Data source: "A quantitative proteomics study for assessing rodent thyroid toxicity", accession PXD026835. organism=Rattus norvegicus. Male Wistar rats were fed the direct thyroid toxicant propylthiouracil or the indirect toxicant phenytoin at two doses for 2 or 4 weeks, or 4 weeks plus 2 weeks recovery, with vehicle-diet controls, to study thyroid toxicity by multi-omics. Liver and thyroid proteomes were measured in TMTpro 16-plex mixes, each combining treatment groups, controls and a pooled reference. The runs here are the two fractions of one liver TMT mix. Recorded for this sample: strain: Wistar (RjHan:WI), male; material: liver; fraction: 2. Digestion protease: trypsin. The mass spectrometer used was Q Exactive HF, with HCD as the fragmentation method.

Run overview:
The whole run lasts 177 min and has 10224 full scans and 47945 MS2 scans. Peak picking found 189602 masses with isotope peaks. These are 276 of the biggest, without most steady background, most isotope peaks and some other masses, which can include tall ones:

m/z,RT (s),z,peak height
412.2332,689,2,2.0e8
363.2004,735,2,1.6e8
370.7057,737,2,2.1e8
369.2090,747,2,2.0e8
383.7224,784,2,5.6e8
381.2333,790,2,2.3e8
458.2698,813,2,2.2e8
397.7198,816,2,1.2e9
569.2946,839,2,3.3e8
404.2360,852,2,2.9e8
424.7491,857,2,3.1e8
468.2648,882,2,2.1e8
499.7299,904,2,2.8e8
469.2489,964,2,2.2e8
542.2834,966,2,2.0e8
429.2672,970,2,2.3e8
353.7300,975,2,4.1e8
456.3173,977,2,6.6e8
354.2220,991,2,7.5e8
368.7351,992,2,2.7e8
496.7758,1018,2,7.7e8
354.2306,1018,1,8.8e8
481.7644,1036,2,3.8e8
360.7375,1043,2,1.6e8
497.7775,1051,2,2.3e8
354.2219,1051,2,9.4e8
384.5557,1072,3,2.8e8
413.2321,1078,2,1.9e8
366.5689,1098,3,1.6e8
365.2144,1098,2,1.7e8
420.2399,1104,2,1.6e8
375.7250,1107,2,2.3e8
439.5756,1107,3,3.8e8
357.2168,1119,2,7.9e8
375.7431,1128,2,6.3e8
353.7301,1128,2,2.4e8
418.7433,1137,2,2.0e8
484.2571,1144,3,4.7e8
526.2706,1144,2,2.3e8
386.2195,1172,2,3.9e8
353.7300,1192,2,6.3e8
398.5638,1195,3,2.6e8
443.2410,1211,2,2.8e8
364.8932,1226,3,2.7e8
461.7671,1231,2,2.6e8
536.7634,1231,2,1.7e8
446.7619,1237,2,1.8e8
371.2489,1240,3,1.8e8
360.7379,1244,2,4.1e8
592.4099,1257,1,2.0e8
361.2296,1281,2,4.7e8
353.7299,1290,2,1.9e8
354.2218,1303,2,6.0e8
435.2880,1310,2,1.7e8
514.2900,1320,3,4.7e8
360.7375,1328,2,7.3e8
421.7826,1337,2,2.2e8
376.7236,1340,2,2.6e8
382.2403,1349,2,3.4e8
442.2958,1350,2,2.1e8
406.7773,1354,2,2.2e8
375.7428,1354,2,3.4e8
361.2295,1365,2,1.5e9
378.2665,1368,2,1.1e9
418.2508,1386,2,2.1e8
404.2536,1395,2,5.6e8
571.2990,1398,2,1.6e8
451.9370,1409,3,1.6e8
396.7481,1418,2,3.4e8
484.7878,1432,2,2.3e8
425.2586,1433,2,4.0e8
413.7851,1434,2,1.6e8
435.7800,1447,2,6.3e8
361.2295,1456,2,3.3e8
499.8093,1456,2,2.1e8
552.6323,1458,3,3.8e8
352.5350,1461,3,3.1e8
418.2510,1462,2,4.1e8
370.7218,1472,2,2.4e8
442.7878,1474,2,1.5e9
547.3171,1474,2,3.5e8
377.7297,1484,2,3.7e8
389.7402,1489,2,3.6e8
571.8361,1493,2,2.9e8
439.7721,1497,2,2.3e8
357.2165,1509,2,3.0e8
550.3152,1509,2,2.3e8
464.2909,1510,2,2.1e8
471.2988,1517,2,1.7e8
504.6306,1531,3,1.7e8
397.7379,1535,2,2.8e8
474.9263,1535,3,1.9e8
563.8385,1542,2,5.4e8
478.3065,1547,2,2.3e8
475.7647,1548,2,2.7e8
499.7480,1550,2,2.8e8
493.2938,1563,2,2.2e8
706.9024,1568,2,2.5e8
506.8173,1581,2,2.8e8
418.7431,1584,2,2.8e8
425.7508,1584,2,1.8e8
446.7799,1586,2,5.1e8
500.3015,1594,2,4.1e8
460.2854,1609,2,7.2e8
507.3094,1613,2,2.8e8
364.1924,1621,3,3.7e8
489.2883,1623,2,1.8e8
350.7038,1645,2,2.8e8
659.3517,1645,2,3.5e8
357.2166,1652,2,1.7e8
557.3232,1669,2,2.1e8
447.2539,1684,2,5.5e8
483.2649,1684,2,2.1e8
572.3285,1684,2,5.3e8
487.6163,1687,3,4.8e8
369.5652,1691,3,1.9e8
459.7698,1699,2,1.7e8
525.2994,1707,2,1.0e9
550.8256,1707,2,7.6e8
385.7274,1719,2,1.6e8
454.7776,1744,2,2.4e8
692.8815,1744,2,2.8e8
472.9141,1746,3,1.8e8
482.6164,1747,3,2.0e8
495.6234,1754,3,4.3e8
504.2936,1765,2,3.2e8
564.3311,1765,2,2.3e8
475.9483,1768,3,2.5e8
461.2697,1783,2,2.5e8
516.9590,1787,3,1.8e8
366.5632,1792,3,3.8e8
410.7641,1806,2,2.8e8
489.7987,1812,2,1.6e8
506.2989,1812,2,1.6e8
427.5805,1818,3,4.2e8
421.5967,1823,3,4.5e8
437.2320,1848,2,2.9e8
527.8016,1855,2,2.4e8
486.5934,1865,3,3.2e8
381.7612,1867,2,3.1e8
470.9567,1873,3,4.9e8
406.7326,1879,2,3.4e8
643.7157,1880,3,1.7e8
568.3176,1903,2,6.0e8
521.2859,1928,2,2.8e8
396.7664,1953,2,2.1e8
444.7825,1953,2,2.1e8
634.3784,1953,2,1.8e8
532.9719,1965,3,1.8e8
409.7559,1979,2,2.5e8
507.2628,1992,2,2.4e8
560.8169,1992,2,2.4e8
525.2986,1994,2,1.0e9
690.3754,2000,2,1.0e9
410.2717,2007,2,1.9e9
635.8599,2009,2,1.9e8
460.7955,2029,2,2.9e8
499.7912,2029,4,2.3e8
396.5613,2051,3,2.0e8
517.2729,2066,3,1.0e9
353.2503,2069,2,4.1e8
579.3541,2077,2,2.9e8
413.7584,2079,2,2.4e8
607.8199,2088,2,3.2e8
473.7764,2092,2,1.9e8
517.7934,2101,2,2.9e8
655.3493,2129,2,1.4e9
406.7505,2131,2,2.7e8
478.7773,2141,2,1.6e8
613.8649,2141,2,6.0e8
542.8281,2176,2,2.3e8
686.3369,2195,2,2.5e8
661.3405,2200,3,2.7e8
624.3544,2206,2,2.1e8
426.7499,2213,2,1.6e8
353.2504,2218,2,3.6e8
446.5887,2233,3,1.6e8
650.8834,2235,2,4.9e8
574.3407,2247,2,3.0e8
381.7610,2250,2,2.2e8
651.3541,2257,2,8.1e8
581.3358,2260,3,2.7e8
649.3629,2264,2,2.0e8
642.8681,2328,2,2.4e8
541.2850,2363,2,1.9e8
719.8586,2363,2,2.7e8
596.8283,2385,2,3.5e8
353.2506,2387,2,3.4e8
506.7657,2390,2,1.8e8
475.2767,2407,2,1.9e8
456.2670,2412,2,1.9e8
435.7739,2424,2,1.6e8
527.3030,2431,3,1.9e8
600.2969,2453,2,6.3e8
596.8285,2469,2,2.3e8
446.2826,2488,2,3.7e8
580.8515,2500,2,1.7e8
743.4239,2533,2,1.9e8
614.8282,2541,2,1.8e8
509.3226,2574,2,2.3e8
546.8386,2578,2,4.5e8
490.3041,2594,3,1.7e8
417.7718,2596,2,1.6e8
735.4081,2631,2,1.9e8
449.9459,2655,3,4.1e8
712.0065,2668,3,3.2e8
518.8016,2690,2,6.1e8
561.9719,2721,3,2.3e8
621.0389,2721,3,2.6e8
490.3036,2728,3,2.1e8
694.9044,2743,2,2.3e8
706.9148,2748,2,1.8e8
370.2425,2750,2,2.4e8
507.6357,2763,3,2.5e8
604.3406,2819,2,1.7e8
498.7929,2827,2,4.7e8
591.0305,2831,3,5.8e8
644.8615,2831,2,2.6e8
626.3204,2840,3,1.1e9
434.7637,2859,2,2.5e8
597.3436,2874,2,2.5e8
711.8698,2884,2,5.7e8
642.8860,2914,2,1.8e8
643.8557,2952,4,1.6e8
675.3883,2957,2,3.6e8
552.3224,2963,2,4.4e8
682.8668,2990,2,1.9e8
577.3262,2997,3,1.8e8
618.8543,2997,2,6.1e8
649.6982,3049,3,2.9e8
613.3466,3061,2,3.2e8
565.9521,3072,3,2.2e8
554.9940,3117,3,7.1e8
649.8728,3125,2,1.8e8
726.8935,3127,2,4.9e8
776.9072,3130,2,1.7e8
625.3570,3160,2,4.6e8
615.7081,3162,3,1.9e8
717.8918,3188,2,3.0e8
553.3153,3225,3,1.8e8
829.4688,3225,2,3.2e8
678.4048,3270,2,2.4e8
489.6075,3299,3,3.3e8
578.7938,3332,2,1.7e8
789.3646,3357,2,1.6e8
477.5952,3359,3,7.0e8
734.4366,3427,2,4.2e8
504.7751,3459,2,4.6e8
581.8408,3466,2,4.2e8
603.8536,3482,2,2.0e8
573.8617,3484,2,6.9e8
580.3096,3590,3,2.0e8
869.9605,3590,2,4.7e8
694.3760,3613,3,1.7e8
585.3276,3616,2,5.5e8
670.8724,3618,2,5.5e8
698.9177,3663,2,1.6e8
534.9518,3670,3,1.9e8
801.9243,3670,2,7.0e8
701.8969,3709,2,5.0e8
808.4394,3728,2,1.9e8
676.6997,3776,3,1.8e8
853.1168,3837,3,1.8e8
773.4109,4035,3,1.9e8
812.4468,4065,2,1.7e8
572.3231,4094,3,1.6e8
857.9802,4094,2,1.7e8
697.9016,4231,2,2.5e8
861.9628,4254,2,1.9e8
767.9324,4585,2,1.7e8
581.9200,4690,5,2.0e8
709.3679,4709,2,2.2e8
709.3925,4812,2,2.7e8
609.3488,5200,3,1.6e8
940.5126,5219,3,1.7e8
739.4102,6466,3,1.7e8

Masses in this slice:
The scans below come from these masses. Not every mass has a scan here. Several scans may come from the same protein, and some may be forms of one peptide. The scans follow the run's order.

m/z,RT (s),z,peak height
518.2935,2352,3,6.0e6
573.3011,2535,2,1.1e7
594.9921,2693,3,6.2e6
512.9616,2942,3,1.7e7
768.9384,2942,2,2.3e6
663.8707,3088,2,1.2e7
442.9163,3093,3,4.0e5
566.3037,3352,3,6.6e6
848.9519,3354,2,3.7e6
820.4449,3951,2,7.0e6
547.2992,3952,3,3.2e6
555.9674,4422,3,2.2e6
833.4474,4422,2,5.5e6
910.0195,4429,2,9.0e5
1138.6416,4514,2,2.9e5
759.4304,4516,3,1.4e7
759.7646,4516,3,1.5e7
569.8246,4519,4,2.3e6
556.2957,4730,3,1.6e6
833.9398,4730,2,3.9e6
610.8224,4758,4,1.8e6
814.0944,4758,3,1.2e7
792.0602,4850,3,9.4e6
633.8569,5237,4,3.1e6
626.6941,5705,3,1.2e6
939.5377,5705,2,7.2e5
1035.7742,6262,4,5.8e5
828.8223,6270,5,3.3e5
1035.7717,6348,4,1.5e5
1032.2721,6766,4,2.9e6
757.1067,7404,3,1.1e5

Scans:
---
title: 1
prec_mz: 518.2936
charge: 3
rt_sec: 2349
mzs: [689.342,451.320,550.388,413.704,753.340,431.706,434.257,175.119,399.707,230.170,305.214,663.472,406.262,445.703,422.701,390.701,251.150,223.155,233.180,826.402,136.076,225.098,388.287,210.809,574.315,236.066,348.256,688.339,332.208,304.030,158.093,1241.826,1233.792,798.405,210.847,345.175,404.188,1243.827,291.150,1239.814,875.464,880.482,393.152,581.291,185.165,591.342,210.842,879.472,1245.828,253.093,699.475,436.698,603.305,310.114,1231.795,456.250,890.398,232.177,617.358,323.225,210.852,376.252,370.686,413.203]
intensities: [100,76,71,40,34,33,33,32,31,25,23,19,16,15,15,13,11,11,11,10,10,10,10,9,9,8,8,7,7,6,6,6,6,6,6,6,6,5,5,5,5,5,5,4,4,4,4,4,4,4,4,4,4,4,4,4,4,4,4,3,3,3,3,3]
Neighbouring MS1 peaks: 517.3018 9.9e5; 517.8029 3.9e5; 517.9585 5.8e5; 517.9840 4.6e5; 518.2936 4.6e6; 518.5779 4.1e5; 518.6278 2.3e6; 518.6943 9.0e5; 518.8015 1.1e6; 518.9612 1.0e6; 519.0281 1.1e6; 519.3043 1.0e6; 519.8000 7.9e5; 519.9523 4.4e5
Suggested sequence: [+304.2071]-EM[+15.9949]GDHLVK[+304.2071] (confidence 0.99)
Protein: 4-hydroxyphenylpyruvate dioxygenase (Hpd, P32755)
Fragment assignments:
cleaved tag	305.214
int. GDH	310.114
a1	406.262
b1	434.257
b5-H2O²⁺	436.698
b5²⁺	445.703
y1	451.320
y2	550.388
b3-CH4SO	574.315
b2	581.291
y3	663.472
b4-CH4SO	689.342
b4	753.340
b5-CH4SO	826.402
b5	890.398

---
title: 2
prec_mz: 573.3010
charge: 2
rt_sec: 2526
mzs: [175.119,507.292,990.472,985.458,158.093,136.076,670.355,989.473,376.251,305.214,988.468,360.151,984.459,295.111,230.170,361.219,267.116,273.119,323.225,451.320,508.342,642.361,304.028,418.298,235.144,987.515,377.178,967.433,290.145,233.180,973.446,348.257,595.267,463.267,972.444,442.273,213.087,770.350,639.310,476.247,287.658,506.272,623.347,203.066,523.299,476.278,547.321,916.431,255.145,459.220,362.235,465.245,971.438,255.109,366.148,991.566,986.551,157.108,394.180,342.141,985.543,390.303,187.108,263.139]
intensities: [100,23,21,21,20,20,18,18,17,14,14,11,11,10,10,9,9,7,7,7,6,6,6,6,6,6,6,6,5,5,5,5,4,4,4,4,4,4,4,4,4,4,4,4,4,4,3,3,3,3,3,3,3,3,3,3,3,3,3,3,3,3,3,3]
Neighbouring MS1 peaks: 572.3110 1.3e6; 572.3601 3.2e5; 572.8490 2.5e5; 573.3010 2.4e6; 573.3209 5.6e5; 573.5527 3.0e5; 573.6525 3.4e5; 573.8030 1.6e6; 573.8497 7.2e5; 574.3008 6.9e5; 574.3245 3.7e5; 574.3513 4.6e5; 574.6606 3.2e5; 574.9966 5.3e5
Suggested sequence: [+304.2071]-AMYVSDR (confidence 0.99)
Protein: 10-formyltetrahydrofolate dehydrogenase (Aldh1l2, A0A8I5ZRH3)
Fragment assignments:
Y immonium	136.076
y1-H2O	157.108
y1-NH3	158.093
y1	175.119
int. VS	187.108
int. SD	203.066
int. YV-CO	235.144
int. YV	263.139
int. MY-CO	267.116
y2-NH3	273.119
y2	290.145
int. MY	295.111
cleaved tag	305.214
a1	348.257
y3-NH3	360.151
b1	376.251
y3	377.178
int. MYV	394.180
y4-NH3	459.220
y4	476.247
b2	507.292
y5	639.310
a3	642.361
b3	670.355
y6	770.350

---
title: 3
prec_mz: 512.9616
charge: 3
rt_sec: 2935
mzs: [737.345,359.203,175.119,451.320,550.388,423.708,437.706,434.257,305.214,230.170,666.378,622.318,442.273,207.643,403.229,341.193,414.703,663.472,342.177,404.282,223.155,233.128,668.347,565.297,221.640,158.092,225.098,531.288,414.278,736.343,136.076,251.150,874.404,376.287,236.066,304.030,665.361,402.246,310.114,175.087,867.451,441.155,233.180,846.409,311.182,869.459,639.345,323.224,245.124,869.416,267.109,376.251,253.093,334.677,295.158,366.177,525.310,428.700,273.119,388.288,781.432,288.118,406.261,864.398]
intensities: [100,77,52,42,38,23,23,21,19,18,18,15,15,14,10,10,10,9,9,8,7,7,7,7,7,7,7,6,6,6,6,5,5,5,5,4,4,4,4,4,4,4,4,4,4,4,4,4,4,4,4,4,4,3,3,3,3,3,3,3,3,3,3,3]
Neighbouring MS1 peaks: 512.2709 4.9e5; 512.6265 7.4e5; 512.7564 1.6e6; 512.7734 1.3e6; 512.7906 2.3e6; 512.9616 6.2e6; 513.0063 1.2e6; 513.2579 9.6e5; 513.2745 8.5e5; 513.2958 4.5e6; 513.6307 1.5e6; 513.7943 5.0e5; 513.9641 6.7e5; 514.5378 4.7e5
Against scan 1, this peptide measures about 16.00 Da lighter. Recurring here: scan 1's b1, y1, y2 and y3. Shifted by that mass, divided by the ion's charge: that scan's b2 to 565.297, b4 to 737.345, b5 to 874.404, b5²⁺ to 437.706.
Suggested sequence: [+304.2071]-EMGDHLVK[+304.2071] (confidence 0.99)
Protein: 4-hydroxyphenylpyruvate dioxygenase (Hpd, P32755)
Fragment assignments:
cleaved tag	305.214
int. GDH	310.114
int. DHL	366.177
a1	406.261
b5-H2O²⁺	428.700
b1	434.257
b5²⁺	437.706
int. MGDH	441.155
y1	451.320
y2	550.388
b2	565.297
b3	622.318
y3	663.472
b4	737.345
a5	846.409
b5	874.404
Probable second peptide in the scan: [+304.2071]-HM[+15.9949]PYTDAMIHEVQR/4 at m/z 512.76, with y1 175.119, y3 402.246, y4 531.288, y5 668.347, y6 781.432

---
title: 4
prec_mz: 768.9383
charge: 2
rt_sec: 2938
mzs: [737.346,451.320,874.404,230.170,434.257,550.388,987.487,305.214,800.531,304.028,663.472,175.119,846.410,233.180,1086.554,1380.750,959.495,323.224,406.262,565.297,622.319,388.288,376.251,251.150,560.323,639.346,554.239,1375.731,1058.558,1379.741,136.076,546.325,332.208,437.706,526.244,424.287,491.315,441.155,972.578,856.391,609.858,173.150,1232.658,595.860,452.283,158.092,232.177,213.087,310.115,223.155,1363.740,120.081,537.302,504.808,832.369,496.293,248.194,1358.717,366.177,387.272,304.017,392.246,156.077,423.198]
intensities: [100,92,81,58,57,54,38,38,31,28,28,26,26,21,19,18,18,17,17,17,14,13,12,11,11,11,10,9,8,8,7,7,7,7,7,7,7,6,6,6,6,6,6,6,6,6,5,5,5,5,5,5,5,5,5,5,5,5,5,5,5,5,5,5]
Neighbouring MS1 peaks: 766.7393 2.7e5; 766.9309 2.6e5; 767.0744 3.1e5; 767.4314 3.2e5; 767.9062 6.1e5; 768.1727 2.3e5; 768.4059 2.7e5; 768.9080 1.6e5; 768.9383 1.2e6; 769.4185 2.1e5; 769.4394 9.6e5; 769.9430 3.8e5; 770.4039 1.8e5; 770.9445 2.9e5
The same neutral mass as scan 3, at another charge and at about the same time. The peaks in common include scan 3's b2, b3, b4, b5, b5²⁺, y1, y2 and y3.
Suggested sequence: [+304.2071]-EMGDHLVK[+304.2071] (confidence 0.99)
Protein: 4-hydroxyphenylpyruvate dioxygenase (Hpd, P32755)
Fragment assignments:
int. HL-CO	223.155
int. HL	251.150
cleaved tag	305.214
int. GDH	310.115
int. DHL	366.177
a1	406.262
int. GDHL	423.198
b1	434.257
b5²⁺	437.706
int. MGDH	441.155
y1	451.320
a2	537.302
y2	550.388
b2	565.297
b3	622.319
y3	663.472
b4	737.346
y4	800.531
a5	846.410
b5-H2O	856.391
b5	874.404
a6	959.495
y6	972.578
b6	987.487
a7	1058.558
b7	1086.554

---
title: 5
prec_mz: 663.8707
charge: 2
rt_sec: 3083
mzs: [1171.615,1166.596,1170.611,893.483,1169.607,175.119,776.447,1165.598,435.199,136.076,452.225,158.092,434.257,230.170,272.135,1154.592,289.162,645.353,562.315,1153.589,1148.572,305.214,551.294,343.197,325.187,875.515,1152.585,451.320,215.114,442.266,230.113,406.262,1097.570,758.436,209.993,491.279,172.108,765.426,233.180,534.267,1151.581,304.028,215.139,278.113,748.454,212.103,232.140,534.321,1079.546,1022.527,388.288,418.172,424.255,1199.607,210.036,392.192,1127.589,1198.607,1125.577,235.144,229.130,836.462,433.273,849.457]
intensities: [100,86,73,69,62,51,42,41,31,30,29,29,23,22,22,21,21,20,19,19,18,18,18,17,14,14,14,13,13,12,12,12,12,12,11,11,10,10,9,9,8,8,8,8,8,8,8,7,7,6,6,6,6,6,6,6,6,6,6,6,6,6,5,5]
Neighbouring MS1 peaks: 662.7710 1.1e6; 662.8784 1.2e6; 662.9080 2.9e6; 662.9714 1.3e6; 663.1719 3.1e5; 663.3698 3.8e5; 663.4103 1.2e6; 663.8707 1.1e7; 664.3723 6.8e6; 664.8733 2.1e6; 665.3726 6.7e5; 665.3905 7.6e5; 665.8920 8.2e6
Suggested sequence: [+304.2071]-EGATLVYGGR (confidence 0.99)
Protein: 10-formyltetrahydrofolate dehydrogenase (Aldh1l2, A0A8I5ZRH3)
Fragment assignments:
Y immonium	136.076
y1-NH3	158.092
y1	175.119
int. GAT-H2O	212.103
y2-NH3	215.114
int. TL	215.139
int. GAT	230.113
y2	232.140
y3-NH3	272.135
int. YGG	278.113
y3	289.162
cleaved tag	305.214
int. GATL	343.197
a1	406.262
b1	434.257
y4-NH3	435.199
y4	452.225
b2	491.279
y5-NH3	534.267
a3	534.321
y5	551.294
b3	562.315
b4-H2O	645.353
a5	748.454
b5-H2O	758.436
y7	765.426
b5	776.447
y8	836.462
b6	875.515
y9	893.483

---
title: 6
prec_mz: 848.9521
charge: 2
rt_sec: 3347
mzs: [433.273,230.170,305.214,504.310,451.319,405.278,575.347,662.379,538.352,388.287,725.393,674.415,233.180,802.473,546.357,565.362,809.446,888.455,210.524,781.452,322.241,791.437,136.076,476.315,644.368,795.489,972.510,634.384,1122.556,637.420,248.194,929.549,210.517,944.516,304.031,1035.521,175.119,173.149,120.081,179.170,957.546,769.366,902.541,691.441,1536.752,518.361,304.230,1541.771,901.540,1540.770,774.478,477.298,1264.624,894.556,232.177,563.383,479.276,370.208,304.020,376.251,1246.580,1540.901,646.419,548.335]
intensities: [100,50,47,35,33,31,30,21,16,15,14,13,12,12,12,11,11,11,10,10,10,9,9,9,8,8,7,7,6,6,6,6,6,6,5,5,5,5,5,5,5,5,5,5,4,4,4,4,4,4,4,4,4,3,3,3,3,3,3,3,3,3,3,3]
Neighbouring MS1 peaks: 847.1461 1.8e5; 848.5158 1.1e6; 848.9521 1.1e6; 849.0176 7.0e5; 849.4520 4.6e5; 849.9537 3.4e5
Suggested sequence: [+304.2071]-QAASFYC[+57.0215]NK[+304.2071] (confidence 0.99)
Protein: 4-hydroxyphenylpyruvate dioxygenase (Hpd, P32755)
Fragment assignments:
F immonium	120.081
Y immonium	136.076
cleaved tag	305.214
a1	405.278
b1	433.273
y1	451.319
a2	476.315
b2	504.310
y2-NH3	548.335
y2	565.362
b3	575.347
a4	634.384
b4-H2O	644.368
b4	662.379
y3	725.393
a5	781.452
b5-H2O	791.437
b5	809.446
y4	888.455
a6	944.516
b6	972.510
y5	1035.521
y6	1122.556
b8	1246.580
y8	1264.624
Probable second peptide in the scan: [+304.2071]-QLQQVGTVSK[+304.2071]/2 at m/z 848.52, with y2 538.352, b2 546.357, y3 637.420, b3 674.415, y5 795.489, b4 802.473, y6 894.556, b5 901.540

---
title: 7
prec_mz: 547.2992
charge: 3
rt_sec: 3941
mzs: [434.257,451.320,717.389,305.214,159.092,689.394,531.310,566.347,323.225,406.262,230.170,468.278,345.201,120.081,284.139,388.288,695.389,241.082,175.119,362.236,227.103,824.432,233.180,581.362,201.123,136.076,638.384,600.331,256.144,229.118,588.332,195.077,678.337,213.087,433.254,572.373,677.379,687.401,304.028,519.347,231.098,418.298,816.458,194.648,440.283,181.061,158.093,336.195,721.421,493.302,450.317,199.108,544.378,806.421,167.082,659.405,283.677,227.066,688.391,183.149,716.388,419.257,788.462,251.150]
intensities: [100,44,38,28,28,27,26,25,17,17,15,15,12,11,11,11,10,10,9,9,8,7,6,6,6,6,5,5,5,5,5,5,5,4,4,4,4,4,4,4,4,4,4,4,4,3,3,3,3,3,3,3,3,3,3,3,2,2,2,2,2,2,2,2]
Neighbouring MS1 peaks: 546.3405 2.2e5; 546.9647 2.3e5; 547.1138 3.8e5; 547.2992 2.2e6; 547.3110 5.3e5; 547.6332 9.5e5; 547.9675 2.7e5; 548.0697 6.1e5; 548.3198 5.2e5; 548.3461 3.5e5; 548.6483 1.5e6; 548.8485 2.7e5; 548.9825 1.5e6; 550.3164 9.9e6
Suggested sequence: [+304.2071]-EPWVEEDK[+304.2071] (confidence 0.99)
Protein: 4-hydroxyphenylpyruvate dioxygenase (Hpd, P32755)
Fragment assignments:
W immonium	159.092
int. VE-CO	201.123
int. VE	229.118
int. PW-CO	256.144
y2²⁺	283.677
int. PW	284.139
cleaved tag	305.214
a1	406.262
b1	434.257
y1	451.320
b2	531.310
y2	566.347
y3-H2O	677.379
a3	689.394
y3	695.389
b3	717.389
a4	788.462
y4-H2O	806.421
b4	816.458
y4	824.432

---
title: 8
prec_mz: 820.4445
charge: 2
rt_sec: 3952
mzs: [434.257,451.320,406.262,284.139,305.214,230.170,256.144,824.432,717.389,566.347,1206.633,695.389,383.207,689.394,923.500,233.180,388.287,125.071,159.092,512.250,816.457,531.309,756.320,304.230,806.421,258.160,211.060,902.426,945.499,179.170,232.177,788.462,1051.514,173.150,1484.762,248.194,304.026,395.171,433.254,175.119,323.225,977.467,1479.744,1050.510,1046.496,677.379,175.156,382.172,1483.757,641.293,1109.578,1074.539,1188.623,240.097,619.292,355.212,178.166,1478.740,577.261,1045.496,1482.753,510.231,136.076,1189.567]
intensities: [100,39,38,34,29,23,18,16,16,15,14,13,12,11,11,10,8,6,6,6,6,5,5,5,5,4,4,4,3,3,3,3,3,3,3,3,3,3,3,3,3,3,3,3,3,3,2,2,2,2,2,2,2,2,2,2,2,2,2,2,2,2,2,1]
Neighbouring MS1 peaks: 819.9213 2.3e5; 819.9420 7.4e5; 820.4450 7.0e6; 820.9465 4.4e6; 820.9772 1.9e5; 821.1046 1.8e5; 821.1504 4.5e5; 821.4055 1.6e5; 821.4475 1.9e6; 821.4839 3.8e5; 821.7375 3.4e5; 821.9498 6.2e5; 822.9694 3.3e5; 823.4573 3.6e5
The same neutral mass as scan 7, at another charge and at about the same time. The peaks in common include that scan's b1, b2, b3, b4, y1, y2, y3 and y4.
Suggested sequence: [+304.2071]-EPWVEEDK[+304.2071] (confidence 0.99)
Protein: 4-hydroxyphenylpyruvate dioxygenase (Hpd, P32755)
Fragment assignments:
W immonium	159.092
int. PW-CO	256.144
int. PW	284.139
cleaved tag	305.214
int. PWV	383.207
a1	406.262
b1	434.257
y1	451.320
int. PWVE	512.250
b2	531.309
y2	566.347
int. PWVEE	641.293
y3-H2O	677.379
a3	689.394
y3	695.389
b3	717.389
int. PWVEED	756.320
a4	788.462
y4-H2O	806.421
b4	816.457
y4	824.432
y5	923.500
b5	945.499
b6	1074.539
y6	1109.578
y7-H2O	1188.623
b7	1189.567
y7	1206.633

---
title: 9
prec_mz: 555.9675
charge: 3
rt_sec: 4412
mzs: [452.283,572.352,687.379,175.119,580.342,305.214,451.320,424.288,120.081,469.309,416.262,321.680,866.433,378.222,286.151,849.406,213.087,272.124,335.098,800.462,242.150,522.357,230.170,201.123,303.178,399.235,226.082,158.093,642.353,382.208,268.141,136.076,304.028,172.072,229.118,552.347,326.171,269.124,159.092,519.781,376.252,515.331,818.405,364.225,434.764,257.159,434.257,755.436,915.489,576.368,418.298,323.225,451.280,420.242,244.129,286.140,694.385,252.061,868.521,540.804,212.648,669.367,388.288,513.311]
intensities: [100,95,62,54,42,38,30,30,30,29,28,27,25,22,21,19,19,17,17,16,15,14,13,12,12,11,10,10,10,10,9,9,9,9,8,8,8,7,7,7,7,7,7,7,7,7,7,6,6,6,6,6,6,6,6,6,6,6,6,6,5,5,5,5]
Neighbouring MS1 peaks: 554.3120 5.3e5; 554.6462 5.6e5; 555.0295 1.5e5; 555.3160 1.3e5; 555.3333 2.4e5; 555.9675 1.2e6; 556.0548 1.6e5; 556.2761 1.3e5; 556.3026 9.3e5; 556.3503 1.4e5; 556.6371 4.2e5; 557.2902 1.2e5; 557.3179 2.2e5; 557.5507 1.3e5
Suggested sequence: [+304.2071]-FQNGDIDGVLQR (confidence 0.99)
Protein: 10-formyltetrahydrofolate dehydrogenase (Aldh1l2, A0A8I5ZRH3)
Fragment assignments:
F immonium	120.081
y1-NH3	158.093
int. NG	172.072
y1	175.119
int. DI-CO	201.123
int. DI	229.118
int. LQ	242.150
int. DGV	272.124
int. GDI	286.140
y2-NH3	286.151
y2	303.178
cleaved tag	305.214
y3-NH3	399.235
y3	416.262
a1	424.288
b1	452.283
y4	515.331
a2	552.347
y5	572.352
b2	580.342
y6-H2O	669.367
y6	687.379
b3	694.385
y7	800.462
b5-NH3	849.406
b5	866.433
y8	915.489

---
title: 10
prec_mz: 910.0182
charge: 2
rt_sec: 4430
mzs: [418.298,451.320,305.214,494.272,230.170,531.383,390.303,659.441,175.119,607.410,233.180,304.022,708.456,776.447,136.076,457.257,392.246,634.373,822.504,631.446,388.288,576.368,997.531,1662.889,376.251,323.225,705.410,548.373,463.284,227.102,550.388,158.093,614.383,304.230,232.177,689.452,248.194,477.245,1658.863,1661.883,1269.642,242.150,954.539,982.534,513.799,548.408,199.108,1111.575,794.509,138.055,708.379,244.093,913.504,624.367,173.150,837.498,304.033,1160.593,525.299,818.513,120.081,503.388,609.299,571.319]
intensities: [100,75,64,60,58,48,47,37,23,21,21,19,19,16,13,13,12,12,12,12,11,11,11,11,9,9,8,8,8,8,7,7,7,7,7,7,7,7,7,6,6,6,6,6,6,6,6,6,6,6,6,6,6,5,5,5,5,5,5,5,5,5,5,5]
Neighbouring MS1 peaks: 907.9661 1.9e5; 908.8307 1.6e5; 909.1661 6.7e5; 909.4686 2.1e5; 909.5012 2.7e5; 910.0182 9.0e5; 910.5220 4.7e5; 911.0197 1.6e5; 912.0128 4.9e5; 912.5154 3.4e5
Suggested sequence: [+304.2071]-LLQYC[+57.0215]ETGVK[+304.2071] (confidence 0.99)
Protein: 10-formyltetrahydrofolate dehydrogenase (Aldh1l2, A0A8I5ZRH3)
Fragment assignments:
Y immonium	136.076
int. LQ	242.150
cleaved tag	305.214
a1	390.303
b1	418.298
y1	451.320
a2	503.388
b2	531.383
y2	550.388
y3	607.410
a3	631.446
b3	659.441
y4	708.456
a4	794.509
b4	822.504
y5	837.498
a5	954.539
b5	982.534
y6	997.531
b6	1111.575
y7	1160.593
b8	1269.642

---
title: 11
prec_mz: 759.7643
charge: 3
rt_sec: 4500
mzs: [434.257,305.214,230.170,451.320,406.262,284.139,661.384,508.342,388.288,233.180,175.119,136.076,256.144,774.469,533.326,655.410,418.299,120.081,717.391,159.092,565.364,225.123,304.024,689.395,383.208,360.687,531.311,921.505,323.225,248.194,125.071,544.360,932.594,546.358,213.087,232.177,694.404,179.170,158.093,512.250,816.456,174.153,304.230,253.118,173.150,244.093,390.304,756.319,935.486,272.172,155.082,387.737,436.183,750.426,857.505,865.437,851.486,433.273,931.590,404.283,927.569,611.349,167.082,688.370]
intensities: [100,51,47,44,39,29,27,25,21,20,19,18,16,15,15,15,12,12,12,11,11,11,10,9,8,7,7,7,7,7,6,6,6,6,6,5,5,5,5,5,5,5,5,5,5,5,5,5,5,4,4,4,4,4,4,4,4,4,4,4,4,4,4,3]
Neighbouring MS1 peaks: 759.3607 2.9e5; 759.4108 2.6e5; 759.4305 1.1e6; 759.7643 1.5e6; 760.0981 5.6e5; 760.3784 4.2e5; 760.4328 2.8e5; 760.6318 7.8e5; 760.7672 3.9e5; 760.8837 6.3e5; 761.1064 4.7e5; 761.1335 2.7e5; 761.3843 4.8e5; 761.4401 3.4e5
Suggested sequence: [+304.2071]-EPWVEEDK[+304.2071]FGK[+304.2071] with an M+1 precursor (confidence 0.99)
Protein: 4-hydroxyphenylpyruvate dioxygenase (Hpd, P32755)
Fragment assignments:
F immonium	120.081
W immonium	159.092
cleaved tag	305.214
int. PWV	383.208
a1	406.262
b1	434.257
y1	451.320
y2	508.342
int. PWVE	512.250
b2	531.311
y4²⁺	544.360
y3	655.410
a3	689.395
b3	717.391
int. PWVEED	756.319
b4	816.456

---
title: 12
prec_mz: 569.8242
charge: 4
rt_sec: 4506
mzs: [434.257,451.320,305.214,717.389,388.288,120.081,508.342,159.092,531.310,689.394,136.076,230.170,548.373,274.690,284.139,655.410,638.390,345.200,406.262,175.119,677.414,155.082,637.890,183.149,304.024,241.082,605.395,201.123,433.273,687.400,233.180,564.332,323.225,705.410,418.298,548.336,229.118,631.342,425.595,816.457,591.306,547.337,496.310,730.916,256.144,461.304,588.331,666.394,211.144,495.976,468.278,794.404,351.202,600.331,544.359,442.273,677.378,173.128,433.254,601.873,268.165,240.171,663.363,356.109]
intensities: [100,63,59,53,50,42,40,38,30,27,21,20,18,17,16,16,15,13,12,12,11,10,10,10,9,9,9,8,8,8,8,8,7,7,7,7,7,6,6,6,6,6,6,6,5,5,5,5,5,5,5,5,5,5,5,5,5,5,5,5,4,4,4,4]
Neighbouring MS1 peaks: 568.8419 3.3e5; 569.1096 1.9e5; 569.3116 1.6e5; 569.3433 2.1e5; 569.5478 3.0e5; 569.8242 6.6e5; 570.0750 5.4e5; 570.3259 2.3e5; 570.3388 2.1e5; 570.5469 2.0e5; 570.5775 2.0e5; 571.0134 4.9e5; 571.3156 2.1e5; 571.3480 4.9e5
Compared with scan 7, this peptide measures about 636.39 Da heavier. Recurring here: scan 7's b1, b2, b3, b4 and y1. Moved by the same mass, divided by the ion's charge: that scan's y2²⁺ to 601.873 (y5²⁺ here).
Suggested sequence: [+304.2071]-EPWVEEDK[+304.2071]FGK[+304.2071] (confidence 0.99)
Protein: 4-hydroxyphenylpyruvate dioxygenase (Hpd, P32755)
Fragment assignments:
F immonium	120.081
W immonium	159.092
int. VE-CO	201.123
int. VE	229.118
int. PW-CO	256.144
int. PW	284.139
cleaved tag	305.214
a1	406.262
b1	434.257
y1	451.320
y2	508.342
b2	531.310
y4²⁺	544.359
int. DK[+304.2071]	548.336
y5²⁺	601.873
y3	655.410
y6²⁺	666.394
int. EDK[+304.2071]	677.378
a3	689.394
b3	717.389
y7²⁺	730.916
b4	816.457

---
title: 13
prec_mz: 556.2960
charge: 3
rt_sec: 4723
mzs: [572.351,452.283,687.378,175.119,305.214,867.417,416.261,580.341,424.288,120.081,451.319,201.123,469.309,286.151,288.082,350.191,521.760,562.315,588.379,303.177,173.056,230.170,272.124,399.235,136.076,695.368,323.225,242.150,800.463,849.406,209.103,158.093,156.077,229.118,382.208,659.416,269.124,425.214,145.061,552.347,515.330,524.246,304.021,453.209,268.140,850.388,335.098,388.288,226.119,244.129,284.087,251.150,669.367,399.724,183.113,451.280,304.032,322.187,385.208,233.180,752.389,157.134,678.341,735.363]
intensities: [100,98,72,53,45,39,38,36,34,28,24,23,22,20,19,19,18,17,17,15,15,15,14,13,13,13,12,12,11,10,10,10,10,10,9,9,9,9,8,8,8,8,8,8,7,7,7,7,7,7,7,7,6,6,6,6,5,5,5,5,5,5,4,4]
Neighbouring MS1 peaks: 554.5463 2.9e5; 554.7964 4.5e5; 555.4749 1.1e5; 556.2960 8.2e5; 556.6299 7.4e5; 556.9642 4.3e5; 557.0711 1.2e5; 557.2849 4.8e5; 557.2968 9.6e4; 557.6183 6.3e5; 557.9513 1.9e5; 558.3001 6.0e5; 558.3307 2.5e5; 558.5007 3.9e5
Against scan 9, this peptide measures about 0.99 Da heavier. The peaks in common include that scan's b2, y1, y2, y3, y4, y5, y6 and y7. Shifted by that mass: that scan's b3 to 695.368, b5 to 867.417.
Suggested sequence: [+304.2071]-FQN[+0.9840]GDIDGVLQR (confidence 0.99)
Protein: 10-formyltetrahydrofolate dehydrogenase (Aldh1l2, A0A8I5ZRH3)
Fragment assignments:
F immonium	120.081
int. N[+0.9840]G-CO	145.061
y1-NH3	158.093
int. N[+0.9840]G	173.056
y1	175.119
int. DI-CO	201.123
int. DI	229.118
int. LQ	242.150
int. DGV	272.124
y2-NH3	286.151
int. N[+0.9840]GD	288.082
y2	303.177
cleaved tag	305.214
int. IDGV	385.208
y3-NH3	399.235
y3	416.261
a1	424.288
b1	452.283
y4	515.330
a2	552.347
y5	572.351
b2	580.341
y6-H2O	669.367
b3-NH3	678.341
y6	687.378
b3	695.368
b4-NH3	735.363
b4	752.389
y7	800.463
b5-H2O	849.406
b5-NH3	850.388
b5	867.417

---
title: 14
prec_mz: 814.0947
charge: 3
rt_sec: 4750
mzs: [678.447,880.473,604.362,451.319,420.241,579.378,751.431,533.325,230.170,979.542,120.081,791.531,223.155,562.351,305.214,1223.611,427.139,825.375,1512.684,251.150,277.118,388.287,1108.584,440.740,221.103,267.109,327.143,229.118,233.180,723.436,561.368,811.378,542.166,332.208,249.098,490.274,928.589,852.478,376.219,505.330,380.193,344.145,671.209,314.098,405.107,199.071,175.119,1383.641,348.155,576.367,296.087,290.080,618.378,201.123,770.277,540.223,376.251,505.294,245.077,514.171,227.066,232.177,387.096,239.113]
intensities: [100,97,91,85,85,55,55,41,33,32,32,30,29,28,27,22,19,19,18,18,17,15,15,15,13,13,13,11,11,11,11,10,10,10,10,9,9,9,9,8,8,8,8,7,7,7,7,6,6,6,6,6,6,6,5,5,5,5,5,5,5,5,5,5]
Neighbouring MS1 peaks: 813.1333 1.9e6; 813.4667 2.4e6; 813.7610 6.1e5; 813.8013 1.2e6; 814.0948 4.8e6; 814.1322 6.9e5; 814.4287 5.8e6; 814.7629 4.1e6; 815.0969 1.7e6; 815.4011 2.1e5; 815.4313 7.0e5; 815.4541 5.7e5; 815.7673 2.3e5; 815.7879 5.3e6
Suggested sequence: [+304.2071]-DIAFEVEDC[+57.0215]EHIVQK[+304.2071] (confidence 0.99)
Protein: 4-hydroxyphenylpyruvate dioxygenase (Hpd, P32755)
Fragment assignments:
F immonium	120.081
int. EV-CO	201.123
int. HI-CO	223.155
int. ED-H2O	227.066
int. EV	229.118
int. EH-CO	239.113
int. ED	245.077
int. EH-H2O	249.098
int. HI	251.150
int. EH	267.109
int. FE	277.118
int. C[+57.0215]E	290.080
cleaved tag	305.214
int. VED	344.145
int. AFE	348.155
int. EHI	380.193
int. EDC[+57.0215]-H2O	387.096
int. EDC[+57.0215]	405.107
b1	420.241
int. C[+57.0215]EH	427.139
y1	451.319
a2	505.330
b2	533.325
int. C[+57.0215]EHI	540.223
int. DC[+57.0215]EH	542.166
y2-H2O	561.368
y2-NH3	562.351
a3	576.367
y2	579.378
b3	604.362
y3	678.447
a4	723.436
b4	751.431
y4	791.531
b11²⁺	825.375
a5	852.478
b5	880.473
y5	928.589
b6	979.542
b7	1108.584
b8	1223.611
b9	1383.641
b10	1512.684

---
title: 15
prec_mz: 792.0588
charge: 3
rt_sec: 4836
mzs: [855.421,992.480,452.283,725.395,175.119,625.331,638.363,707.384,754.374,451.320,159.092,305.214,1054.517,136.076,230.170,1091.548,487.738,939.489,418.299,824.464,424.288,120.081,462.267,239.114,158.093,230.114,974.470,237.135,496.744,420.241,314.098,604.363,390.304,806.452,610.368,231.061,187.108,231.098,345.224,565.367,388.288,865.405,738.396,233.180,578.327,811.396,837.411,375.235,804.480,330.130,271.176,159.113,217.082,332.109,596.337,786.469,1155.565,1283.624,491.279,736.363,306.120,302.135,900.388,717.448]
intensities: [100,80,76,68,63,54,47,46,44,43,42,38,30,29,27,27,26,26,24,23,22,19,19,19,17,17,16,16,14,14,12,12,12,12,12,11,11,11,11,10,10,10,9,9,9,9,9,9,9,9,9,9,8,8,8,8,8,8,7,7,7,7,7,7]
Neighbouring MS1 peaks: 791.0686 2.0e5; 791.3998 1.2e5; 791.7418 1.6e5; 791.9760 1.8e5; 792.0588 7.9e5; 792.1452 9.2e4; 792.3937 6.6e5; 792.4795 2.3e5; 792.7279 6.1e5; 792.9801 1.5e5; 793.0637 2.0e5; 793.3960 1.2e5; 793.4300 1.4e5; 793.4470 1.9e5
Suggested sequence: [+304.2071]-FWSVDDTQVHTEYSSLR (confidence 0.99)
Protein: 4-hydroxyphenylpyruvate dioxygenase (Hpd, P32755)
Fragment assignments:
F immonium	120.081
Y immonium	136.076
y1-NH3	158.093
W immonium	159.092
int. SV-CO	159.113
y1	175.119
int. SV	187.108
int. DT	217.082
int. TQ	230.114
int. DD	231.061
int. TE	231.098
int. VH	237.135
int. HT	239.114
y2-NH3	271.176
int. SVD	302.135
cleaved tag	305.214
int. DDT-H2O	314.098
int. VDD	330.130
int. DDT	332.109
y3	375.235
a1	424.288
b1	452.283
y4	462.267
y8-H2O²⁺	487.738
y8²⁺	496.744
a2	610.368
y5	625.331
b2	638.363
b3-H2O	707.384
b3	725.395
y6-H2O	736.363
y6	754.374
b4-H2O	806.452
b4	824.464
y7-H2O	837.411
y7	855.421
b5	939.489
y8-H2O	974.470
y8	992.480
b6	1054.517
y9	1091.548
b7	1155.565
b8	1283.624

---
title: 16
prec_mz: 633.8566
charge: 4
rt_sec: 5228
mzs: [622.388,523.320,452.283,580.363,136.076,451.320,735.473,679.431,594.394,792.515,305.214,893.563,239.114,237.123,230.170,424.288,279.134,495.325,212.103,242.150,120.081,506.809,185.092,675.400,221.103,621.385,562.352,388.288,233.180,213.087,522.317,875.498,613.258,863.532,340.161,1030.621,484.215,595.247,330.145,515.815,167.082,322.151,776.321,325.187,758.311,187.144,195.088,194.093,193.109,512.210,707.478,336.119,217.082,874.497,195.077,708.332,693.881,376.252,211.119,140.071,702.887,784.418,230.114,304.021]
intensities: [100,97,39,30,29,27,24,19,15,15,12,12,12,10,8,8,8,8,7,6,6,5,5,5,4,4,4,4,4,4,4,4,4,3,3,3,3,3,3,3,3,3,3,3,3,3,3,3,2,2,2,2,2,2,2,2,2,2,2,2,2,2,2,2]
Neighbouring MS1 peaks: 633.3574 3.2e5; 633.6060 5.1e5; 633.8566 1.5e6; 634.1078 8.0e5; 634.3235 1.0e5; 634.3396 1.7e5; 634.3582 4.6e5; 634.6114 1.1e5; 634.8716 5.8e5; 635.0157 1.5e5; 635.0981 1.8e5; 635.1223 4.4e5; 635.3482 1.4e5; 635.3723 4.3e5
Suggested sequence: [+304.2071]-FAVLQTYGDTTHTLVEK[+304.2071] with an M+1 precursor (confidence 0.99)
Protein: 4-hydroxyphenylpyruvate dioxygenase (Hpd, P32755)
Fragment assignments:
F immonium	120.081
Y immonium	136.076
int. TH-CO	211.119
int. QT-H2O	212.103
int. DT	217.082
int. TH-H2O	221.103
int. QT	230.114
int. TH	239.114
int. LQ	242.150
cleaved tag	305.214
int. TTH-H2O	322.151
int. YGD	336.119
int. TTH	340.161
a1	424.288
y1	451.320
b1	452.283
a2	495.325
y6-H2O²⁺	506.809
y6²⁺	515.815
b2	523.320
y2-H2O	562.352
y2	580.363
a3	594.394
b3	622.388
y3	679.431
y10-H2O²⁺	693.881
y10²⁺	702.887
a4	707.478
b4	735.473
y11²⁺	784.418
y4	792.515
b5	863.532
y5	893.563
y6	1030.621

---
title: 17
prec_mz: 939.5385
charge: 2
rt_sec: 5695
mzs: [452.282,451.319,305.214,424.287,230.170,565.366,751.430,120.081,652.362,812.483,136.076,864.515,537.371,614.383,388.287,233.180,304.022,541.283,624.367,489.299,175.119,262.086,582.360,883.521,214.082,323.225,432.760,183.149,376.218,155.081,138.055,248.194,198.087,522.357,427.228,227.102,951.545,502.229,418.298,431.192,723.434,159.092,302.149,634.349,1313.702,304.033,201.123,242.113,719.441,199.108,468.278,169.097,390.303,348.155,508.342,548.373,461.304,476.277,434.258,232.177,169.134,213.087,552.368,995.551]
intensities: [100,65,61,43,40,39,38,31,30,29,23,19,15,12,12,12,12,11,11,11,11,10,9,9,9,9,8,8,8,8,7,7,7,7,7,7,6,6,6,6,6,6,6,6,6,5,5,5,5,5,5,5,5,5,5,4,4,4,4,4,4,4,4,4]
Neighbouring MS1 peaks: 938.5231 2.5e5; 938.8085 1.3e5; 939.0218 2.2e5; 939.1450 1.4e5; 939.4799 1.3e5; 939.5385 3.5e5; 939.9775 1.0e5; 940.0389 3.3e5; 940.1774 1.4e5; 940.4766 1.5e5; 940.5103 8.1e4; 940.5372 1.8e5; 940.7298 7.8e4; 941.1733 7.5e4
Suggested sequence: [+304.2071]-FLPGFEAPTYK[+304.2071] (confidence 0.99)
Protein: 4-hydroxyphenylpyruvate dioxygenase (Hpd, P32755)
Fragment assignments:
F immonium	120.081
Y immonium	136.076
int. PG	155.081
int. AP	169.097
int. PT	199.108
int. PGF	302.149
cleaved tag	305.214
int. FEA	348.155
a1	424.287
int. PGFE	431.192
y1	451.319
b1	452.282
int. PGFEA	502.229
a2	537.371
b2	565.366
y2	614.383
b4	719.441
y4	812.483
y5	883.521
b6	995.551
y9	1313.702

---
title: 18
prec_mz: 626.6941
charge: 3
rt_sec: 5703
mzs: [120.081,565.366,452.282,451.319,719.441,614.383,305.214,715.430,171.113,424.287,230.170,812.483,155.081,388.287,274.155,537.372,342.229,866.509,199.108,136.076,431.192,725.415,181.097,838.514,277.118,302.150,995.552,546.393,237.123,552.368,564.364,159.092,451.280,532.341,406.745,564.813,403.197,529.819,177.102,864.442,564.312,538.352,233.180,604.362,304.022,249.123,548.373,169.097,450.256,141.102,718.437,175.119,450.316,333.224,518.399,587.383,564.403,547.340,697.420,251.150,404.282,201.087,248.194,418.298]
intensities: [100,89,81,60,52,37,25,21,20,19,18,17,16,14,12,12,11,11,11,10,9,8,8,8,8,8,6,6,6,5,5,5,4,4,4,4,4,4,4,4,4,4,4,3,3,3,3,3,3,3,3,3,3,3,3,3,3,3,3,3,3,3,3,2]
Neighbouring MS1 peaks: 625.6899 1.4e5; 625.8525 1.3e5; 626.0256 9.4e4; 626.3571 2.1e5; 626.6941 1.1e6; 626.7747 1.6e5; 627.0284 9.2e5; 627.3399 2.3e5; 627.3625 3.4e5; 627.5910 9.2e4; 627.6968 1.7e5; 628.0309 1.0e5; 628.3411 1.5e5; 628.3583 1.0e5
Same neutral mass as scan 17, at another charge and at about the same time. Recurring here: that scan's b1, b2, b4, b6, y1, y2 and y4.
Suggested sequence: [+304.2071]-FLPGFEAPTYK[+304.2071] (confidence 0.99)
Protein: 4-hydroxyphenylpyruvate dioxygenase (Hpd, P32755)
Fragment assignments:
F immonium	120.081
Y immonium	136.076
int. AP-CO	141.102
int. PG	155.081
int. AP	169.097
int. PT-CO	171.113
int. PT-H2O	181.097
int. PT	199.108
int. EA	201.087
int. FE-CO	249.123
int. FE	277.118
int. PGF	302.150
cleaved tag	305.214
y4²⁺	406.745
a1	424.287
int. PGFE	431.192
y1	451.319
b1	452.282
a2	537.372
b2	565.366
y2	614.383
y3-H2O	697.420
y3	715.430
b4	719.441
y4	812.483
a5	838.514
b5	866.509
b6	995.552

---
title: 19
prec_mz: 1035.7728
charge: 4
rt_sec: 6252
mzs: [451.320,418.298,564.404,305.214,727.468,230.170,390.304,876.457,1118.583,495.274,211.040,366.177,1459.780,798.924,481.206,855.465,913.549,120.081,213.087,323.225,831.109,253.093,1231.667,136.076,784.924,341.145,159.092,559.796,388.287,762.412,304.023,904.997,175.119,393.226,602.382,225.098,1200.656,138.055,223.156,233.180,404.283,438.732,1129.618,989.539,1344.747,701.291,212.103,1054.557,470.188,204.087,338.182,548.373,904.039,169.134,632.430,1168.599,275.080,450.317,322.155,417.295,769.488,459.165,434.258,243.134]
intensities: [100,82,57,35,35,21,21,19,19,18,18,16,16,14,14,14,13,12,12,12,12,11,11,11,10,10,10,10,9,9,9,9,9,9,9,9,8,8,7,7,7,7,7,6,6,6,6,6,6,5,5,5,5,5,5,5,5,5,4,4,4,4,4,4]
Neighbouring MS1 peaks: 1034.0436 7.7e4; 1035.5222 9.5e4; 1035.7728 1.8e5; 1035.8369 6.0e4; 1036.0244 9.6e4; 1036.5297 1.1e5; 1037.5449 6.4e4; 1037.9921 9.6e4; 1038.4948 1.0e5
Suggested sequence: [+304.2071]-LPSC[+57.0215]NLEIIDHIVGNQPDQEM[+15.9949]ESASEWYLK[+304.2071] (confidence 0.99)
Protein: 4-hydroxyphenylpyruvate dioxygenase (Hpd, P32755)
Fragment assignments:
Y immonium	136.076
W immonium	159.092
int. PD	213.087
int. DH-CO	225.098
int. LE	243.134
int. DH	253.093
int. C[+57.0215]N	275.080
cleaved tag	305.214
int. QPD	341.145
int. IDH	366.177
a1	390.304
b1	418.298
y1	451.320
int. PSC[+57.0215]N	459.165
int. PDQE	470.188
y2	564.404
b3	602.382
int. PSC[+57.0215]NLE	701.291
y3	727.468
b4	762.412
b11²⁺	798.924
b12²⁺	855.465
b5	876.457
b13²⁺	904.997
y4	913.549
b6	989.539
b16²⁺	1054.557
b7	1118.583
y6	1129.618
y7	1200.656
b8	1231.667
b9	1344.747
b10	1459.780

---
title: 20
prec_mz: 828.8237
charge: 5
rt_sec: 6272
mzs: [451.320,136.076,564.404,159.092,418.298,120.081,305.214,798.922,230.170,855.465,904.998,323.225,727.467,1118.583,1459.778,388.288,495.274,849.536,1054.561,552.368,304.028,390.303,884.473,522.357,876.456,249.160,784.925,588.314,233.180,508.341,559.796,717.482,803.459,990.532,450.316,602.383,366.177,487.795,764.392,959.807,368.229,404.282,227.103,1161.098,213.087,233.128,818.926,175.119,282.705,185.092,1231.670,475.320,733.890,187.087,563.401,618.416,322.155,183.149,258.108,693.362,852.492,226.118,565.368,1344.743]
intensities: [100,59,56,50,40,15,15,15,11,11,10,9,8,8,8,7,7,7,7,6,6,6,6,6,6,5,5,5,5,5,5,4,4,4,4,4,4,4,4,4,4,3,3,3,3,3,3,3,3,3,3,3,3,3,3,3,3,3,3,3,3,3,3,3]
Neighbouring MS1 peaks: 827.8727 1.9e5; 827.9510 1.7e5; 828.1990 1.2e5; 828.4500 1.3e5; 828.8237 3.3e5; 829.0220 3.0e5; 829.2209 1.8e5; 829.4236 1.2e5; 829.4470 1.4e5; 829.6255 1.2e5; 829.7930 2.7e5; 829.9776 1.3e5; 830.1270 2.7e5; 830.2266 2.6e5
The same neutral mass as scan 19, in a different charge state and at about the same time. The peaks in common include that scan's b10, b11²⁺, b12²⁺, b13²⁺, b16²⁺, y1, y2 and y3.
Suggested sequence: [+304.2071]-LPSC[+57.0215]NLEIIDHIVGNQPDQEM[+15.9949]ESASEWYLK[+304.2071] (confidence 0.85)
Protein: 4-hydroxyphenylpyruvate dioxygenase (Hpd, P32755)
Fragment assignments:
Y immonium	136.076
W immonium	159.092
int. PS	185.092
int. PD	213.087
int. QP	226.118
int. QE	258.108
y2²⁺	282.705
cleaved tag	305.214
int. IDH	366.177
a1	390.303
b1	418.298
y1	451.320
y2	564.404
b3	602.383
y3	727.467
b11²⁺	798.922
b12²⁺	855.465
b5	876.456
b13²⁺	904.998
b15²⁺	990.532
b16²⁺	1054.561
b7	1118.583
b8	1231.670
b9	1344.743
b10	1459.778

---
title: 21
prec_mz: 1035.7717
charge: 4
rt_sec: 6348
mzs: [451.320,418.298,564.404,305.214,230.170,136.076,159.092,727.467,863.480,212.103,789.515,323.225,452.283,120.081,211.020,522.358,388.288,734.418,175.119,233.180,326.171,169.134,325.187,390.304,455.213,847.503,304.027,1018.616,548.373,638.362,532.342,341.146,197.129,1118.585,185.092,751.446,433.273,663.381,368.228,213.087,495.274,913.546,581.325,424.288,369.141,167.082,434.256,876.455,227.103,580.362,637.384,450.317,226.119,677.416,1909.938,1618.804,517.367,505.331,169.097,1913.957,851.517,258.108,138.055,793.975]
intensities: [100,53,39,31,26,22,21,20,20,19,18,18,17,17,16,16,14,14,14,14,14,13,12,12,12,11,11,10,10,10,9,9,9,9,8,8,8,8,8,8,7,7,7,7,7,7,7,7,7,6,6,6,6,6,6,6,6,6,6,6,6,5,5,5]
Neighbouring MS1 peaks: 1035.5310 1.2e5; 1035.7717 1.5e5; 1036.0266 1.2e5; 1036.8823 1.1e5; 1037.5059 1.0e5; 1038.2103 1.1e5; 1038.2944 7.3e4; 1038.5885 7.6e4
Same precursor as scan 19, but 2 min later. Recurring here: scan 19's b1, b5, b7, y1, y2, y3 and y4.
Suggested sequence: [+304.2071]-LPSC[+57.0215]NLEIIDHIVGNQPDQEM[+15.9949]ESASEWYLK[+304.2071] (confidence 0.60)
Protein: 4-hydroxyphenylpyruvate dioxygenase (Hpd, P32755), if the peptide is right
Fragment assignments:
Y immonium	136.076
W immonium	159.092
cleaved tag	305.214
int. QPD	341.146
a1	390.304
b1	418.298
y1	451.320
y2	564.404
y3	727.467
b5	876.455
y4	913.546
b7	1118.585

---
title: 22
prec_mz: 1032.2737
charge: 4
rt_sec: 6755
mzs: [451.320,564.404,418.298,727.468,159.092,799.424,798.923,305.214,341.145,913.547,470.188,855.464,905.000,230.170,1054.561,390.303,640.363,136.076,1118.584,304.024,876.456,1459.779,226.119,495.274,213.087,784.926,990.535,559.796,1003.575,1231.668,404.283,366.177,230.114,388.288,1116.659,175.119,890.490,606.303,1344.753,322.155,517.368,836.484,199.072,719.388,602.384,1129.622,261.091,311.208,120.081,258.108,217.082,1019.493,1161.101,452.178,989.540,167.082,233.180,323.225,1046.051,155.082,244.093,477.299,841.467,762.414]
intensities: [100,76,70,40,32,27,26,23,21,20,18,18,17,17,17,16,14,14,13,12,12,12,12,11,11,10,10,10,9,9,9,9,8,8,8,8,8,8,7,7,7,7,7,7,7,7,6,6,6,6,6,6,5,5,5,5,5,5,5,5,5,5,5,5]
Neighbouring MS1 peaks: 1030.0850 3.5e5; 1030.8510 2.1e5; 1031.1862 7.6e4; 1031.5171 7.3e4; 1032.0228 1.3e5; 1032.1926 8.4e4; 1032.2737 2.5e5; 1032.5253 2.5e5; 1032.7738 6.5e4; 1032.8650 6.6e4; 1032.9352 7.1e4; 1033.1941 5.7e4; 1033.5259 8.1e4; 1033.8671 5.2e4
Suggested sequence: [+304.2071]-LPSC[+57.0215]NLEIIDHIVGNQPDQEMESASEWYLK[+304.2071] with an M+2 precursor (confidence 0.99)
Protein: 4-hydroxyphenylpyruvate dioxygenase (Hpd, P32755)
Fragment assignments:
Y immonium	136.076
W immonium	159.092
int. ES-H2O	199.072
int. PD	213.087
int. ES	217.082
int. QP	226.119
int. QE-CO	230.114
int. DQ	244.093
int. QE	258.108
int. EM	261.091
cleaved tag	305.214
int. QPD	341.145
int. IDH	366.177
a1	390.303
b1	418.298
y1	451.320
int. PDQE	470.188
y2	564.404
b3	602.384
y3	727.468
b4	762.414
b11²⁺	798.923
b11²⁺ M+1	799.424
b12²⁺	855.464
b5	876.456
b13²⁺	905.000
y4	913.547
b6	989.540
b15²⁺	990.535
b16-NH3²⁺	1046.051
b16²⁺	1054.561
b7	1118.584
y6	1129.622
b8	1231.668
b9	1344.753
b10	1459.779

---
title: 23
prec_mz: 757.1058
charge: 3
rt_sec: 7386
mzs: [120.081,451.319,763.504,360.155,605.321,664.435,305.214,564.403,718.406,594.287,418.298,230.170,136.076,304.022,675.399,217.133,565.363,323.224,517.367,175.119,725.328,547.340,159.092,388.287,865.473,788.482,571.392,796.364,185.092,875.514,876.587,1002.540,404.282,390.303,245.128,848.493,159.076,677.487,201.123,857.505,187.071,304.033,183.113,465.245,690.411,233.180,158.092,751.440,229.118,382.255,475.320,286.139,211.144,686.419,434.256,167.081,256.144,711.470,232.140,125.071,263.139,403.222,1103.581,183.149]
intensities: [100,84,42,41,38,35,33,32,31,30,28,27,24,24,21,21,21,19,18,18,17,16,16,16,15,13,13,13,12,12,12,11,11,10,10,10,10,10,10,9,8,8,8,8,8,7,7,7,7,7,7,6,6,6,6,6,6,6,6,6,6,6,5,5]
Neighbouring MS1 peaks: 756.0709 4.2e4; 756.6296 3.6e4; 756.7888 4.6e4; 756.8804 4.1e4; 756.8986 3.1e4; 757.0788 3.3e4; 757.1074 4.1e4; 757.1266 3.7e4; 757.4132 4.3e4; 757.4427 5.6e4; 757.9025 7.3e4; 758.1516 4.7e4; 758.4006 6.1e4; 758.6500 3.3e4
Suggested sequence: [+304.2071]-IVFVLC[+57.0215]SALNPWNK[+304.2071] (confidence 0.99)
Protein: 4-hydroxyphenylpyruvate dioxygenase (Hpd, P32755)
Fragment assignments:
F immonium	120.081
W immonium	159.092
cleaved tag	305.214
a1	390.303
b1	418.298
y1	451.319
b2	517.367
y2	565.363
b3	664.435
y3	751.440
b4	763.504
y4	848.493
b5	876.587

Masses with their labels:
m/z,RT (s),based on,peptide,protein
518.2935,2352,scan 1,[+304.2071]-EM[+15.9949]GDHLVK[+304.2071],Hpd
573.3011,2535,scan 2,[+304.2071]-AMYVSDR,Aldh1l2
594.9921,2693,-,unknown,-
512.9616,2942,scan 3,[+304.2071]-EMGDHLVK[+304.2071],Hpd
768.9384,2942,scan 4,[+304.2071]-EMGDHLVK[+304.2071],Hpd
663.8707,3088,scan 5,[+304.2071]-EGATLVYGGR,Aldh1l2
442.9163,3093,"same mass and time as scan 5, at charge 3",[+304.2071]-EGATLVYGGR,Aldh1l2
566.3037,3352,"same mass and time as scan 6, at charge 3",[+304.2071]-QAASFYC[+57.0215]NK[+304.2071],Hpd
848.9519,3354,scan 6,[+304.2071]-QAASFYC[+57.0215]NK[+304.2071],Hpd
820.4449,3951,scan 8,[+304.2071]-EPWVEEDK[+304.2071],Hpd
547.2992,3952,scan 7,[+304.2071]-EPWVEEDK[+304.2071],Hpd
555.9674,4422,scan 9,[+304.2071]-FQNGDIDGVLQR,Aldh1l2
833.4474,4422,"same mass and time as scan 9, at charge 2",[+304.2071]-FQNGDIDGVLQR,Aldh1l2
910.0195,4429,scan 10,[+304.2071]-LLQYC[+57.0215]ETGVK[+304.2071],Aldh1l2
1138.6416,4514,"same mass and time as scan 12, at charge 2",[+304.2071]-EPWVEEDK[+304.2071]FGK[+304.2071],Hpd
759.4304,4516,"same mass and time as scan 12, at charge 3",[+304.2071]-EPWVEEDK[+304.2071]FGK[+304.2071],Hpd
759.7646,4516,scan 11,[+304.2071]-EPWVEEDK[+304.2071]FGK[+304.2071] with an M+1 precursor,Hpd
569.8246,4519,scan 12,[+304.2071]-EPWVEEDK[+304.2071]FGK[+304.2071],Hpd
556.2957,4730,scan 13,[+304.2071]-FQN[+0.9840]GDIDGVLQR,Aldh1l2
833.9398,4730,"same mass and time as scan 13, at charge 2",[+304.2071]-FQN[+0.9840]GDIDGVLQR,Aldh1l2
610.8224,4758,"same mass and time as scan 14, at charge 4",[+304.2071]-DIAFEVEDC[+57.0215]EHIVQK[+304.2071],Hpd
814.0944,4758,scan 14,[+304.2071]-DIAFEVEDC[+57.0215]EHIVQK[+304.2071],Hpd
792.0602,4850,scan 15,[+304.2071]-FWSVDDTQVHTEYSSLR,Hpd
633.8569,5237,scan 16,[+304.2071]-FAVLQTYGDTTHTLVEK[+304.2071] with an M+1 precursor,Hpd
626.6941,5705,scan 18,[+304.2071]-FLPGFEAPTYK[+304.2071],Hpd
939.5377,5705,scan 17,[+304.2071]-FLPGFEAPTYK[+304.2071],Hpd
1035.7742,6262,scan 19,[+304.2071]-LPSC[+57.0215]NLEIIDHIVGNQPDQEM[+15.9949]ESASEWYLK[+304.2071],Hpd
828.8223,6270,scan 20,[+304.2071]-LPSC[+57.0215]NLEIIDHIVGNQPDQEM[+15.9949]ESASEWYLK[+304.2071],Hpd
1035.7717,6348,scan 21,[+304.2071]-LPSC[+57.0215]NLEIIDHIVGNQPDQEM[+15.9949]ESASEWYLK[+304.2071] (uncertain),"Hpd, if the peptide is right"
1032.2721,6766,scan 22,[+304.2071]-LPSC[+57.0215]NLEIIDHIVGNQPDQEMESASEWYLK[+304.2071] with an M+2 precursor,Hpd
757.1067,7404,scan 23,[+304.2071]-IVFVLC[+57.0215]SALNPWNK[+304.2071],Hpd

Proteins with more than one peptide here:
- Scans 1, 3, 4, 6, 7, 8, 11, 12, 14, 15, 16, 17, 18, 19, 20, 22 and 23: 10 peptides of 4-hydroxyphenylpyruvate dioxygenase (Hpd, P32755). These scans cover residues 31-39, 67-88, 95-109, 120-130, 133-149, 156-166, 173-202 and 209-225 of its 393 residues. Scan 21 may belong here too.
- Scans 2, 5, 9, 10 and 13: 4 peptides of 10-formyltetrahydrofolate dehydrogenase (Aldh1l2, A0A8I5ZRH3). These scans cover residues 779-798, 836-847 and 867-873 of its 923 residues.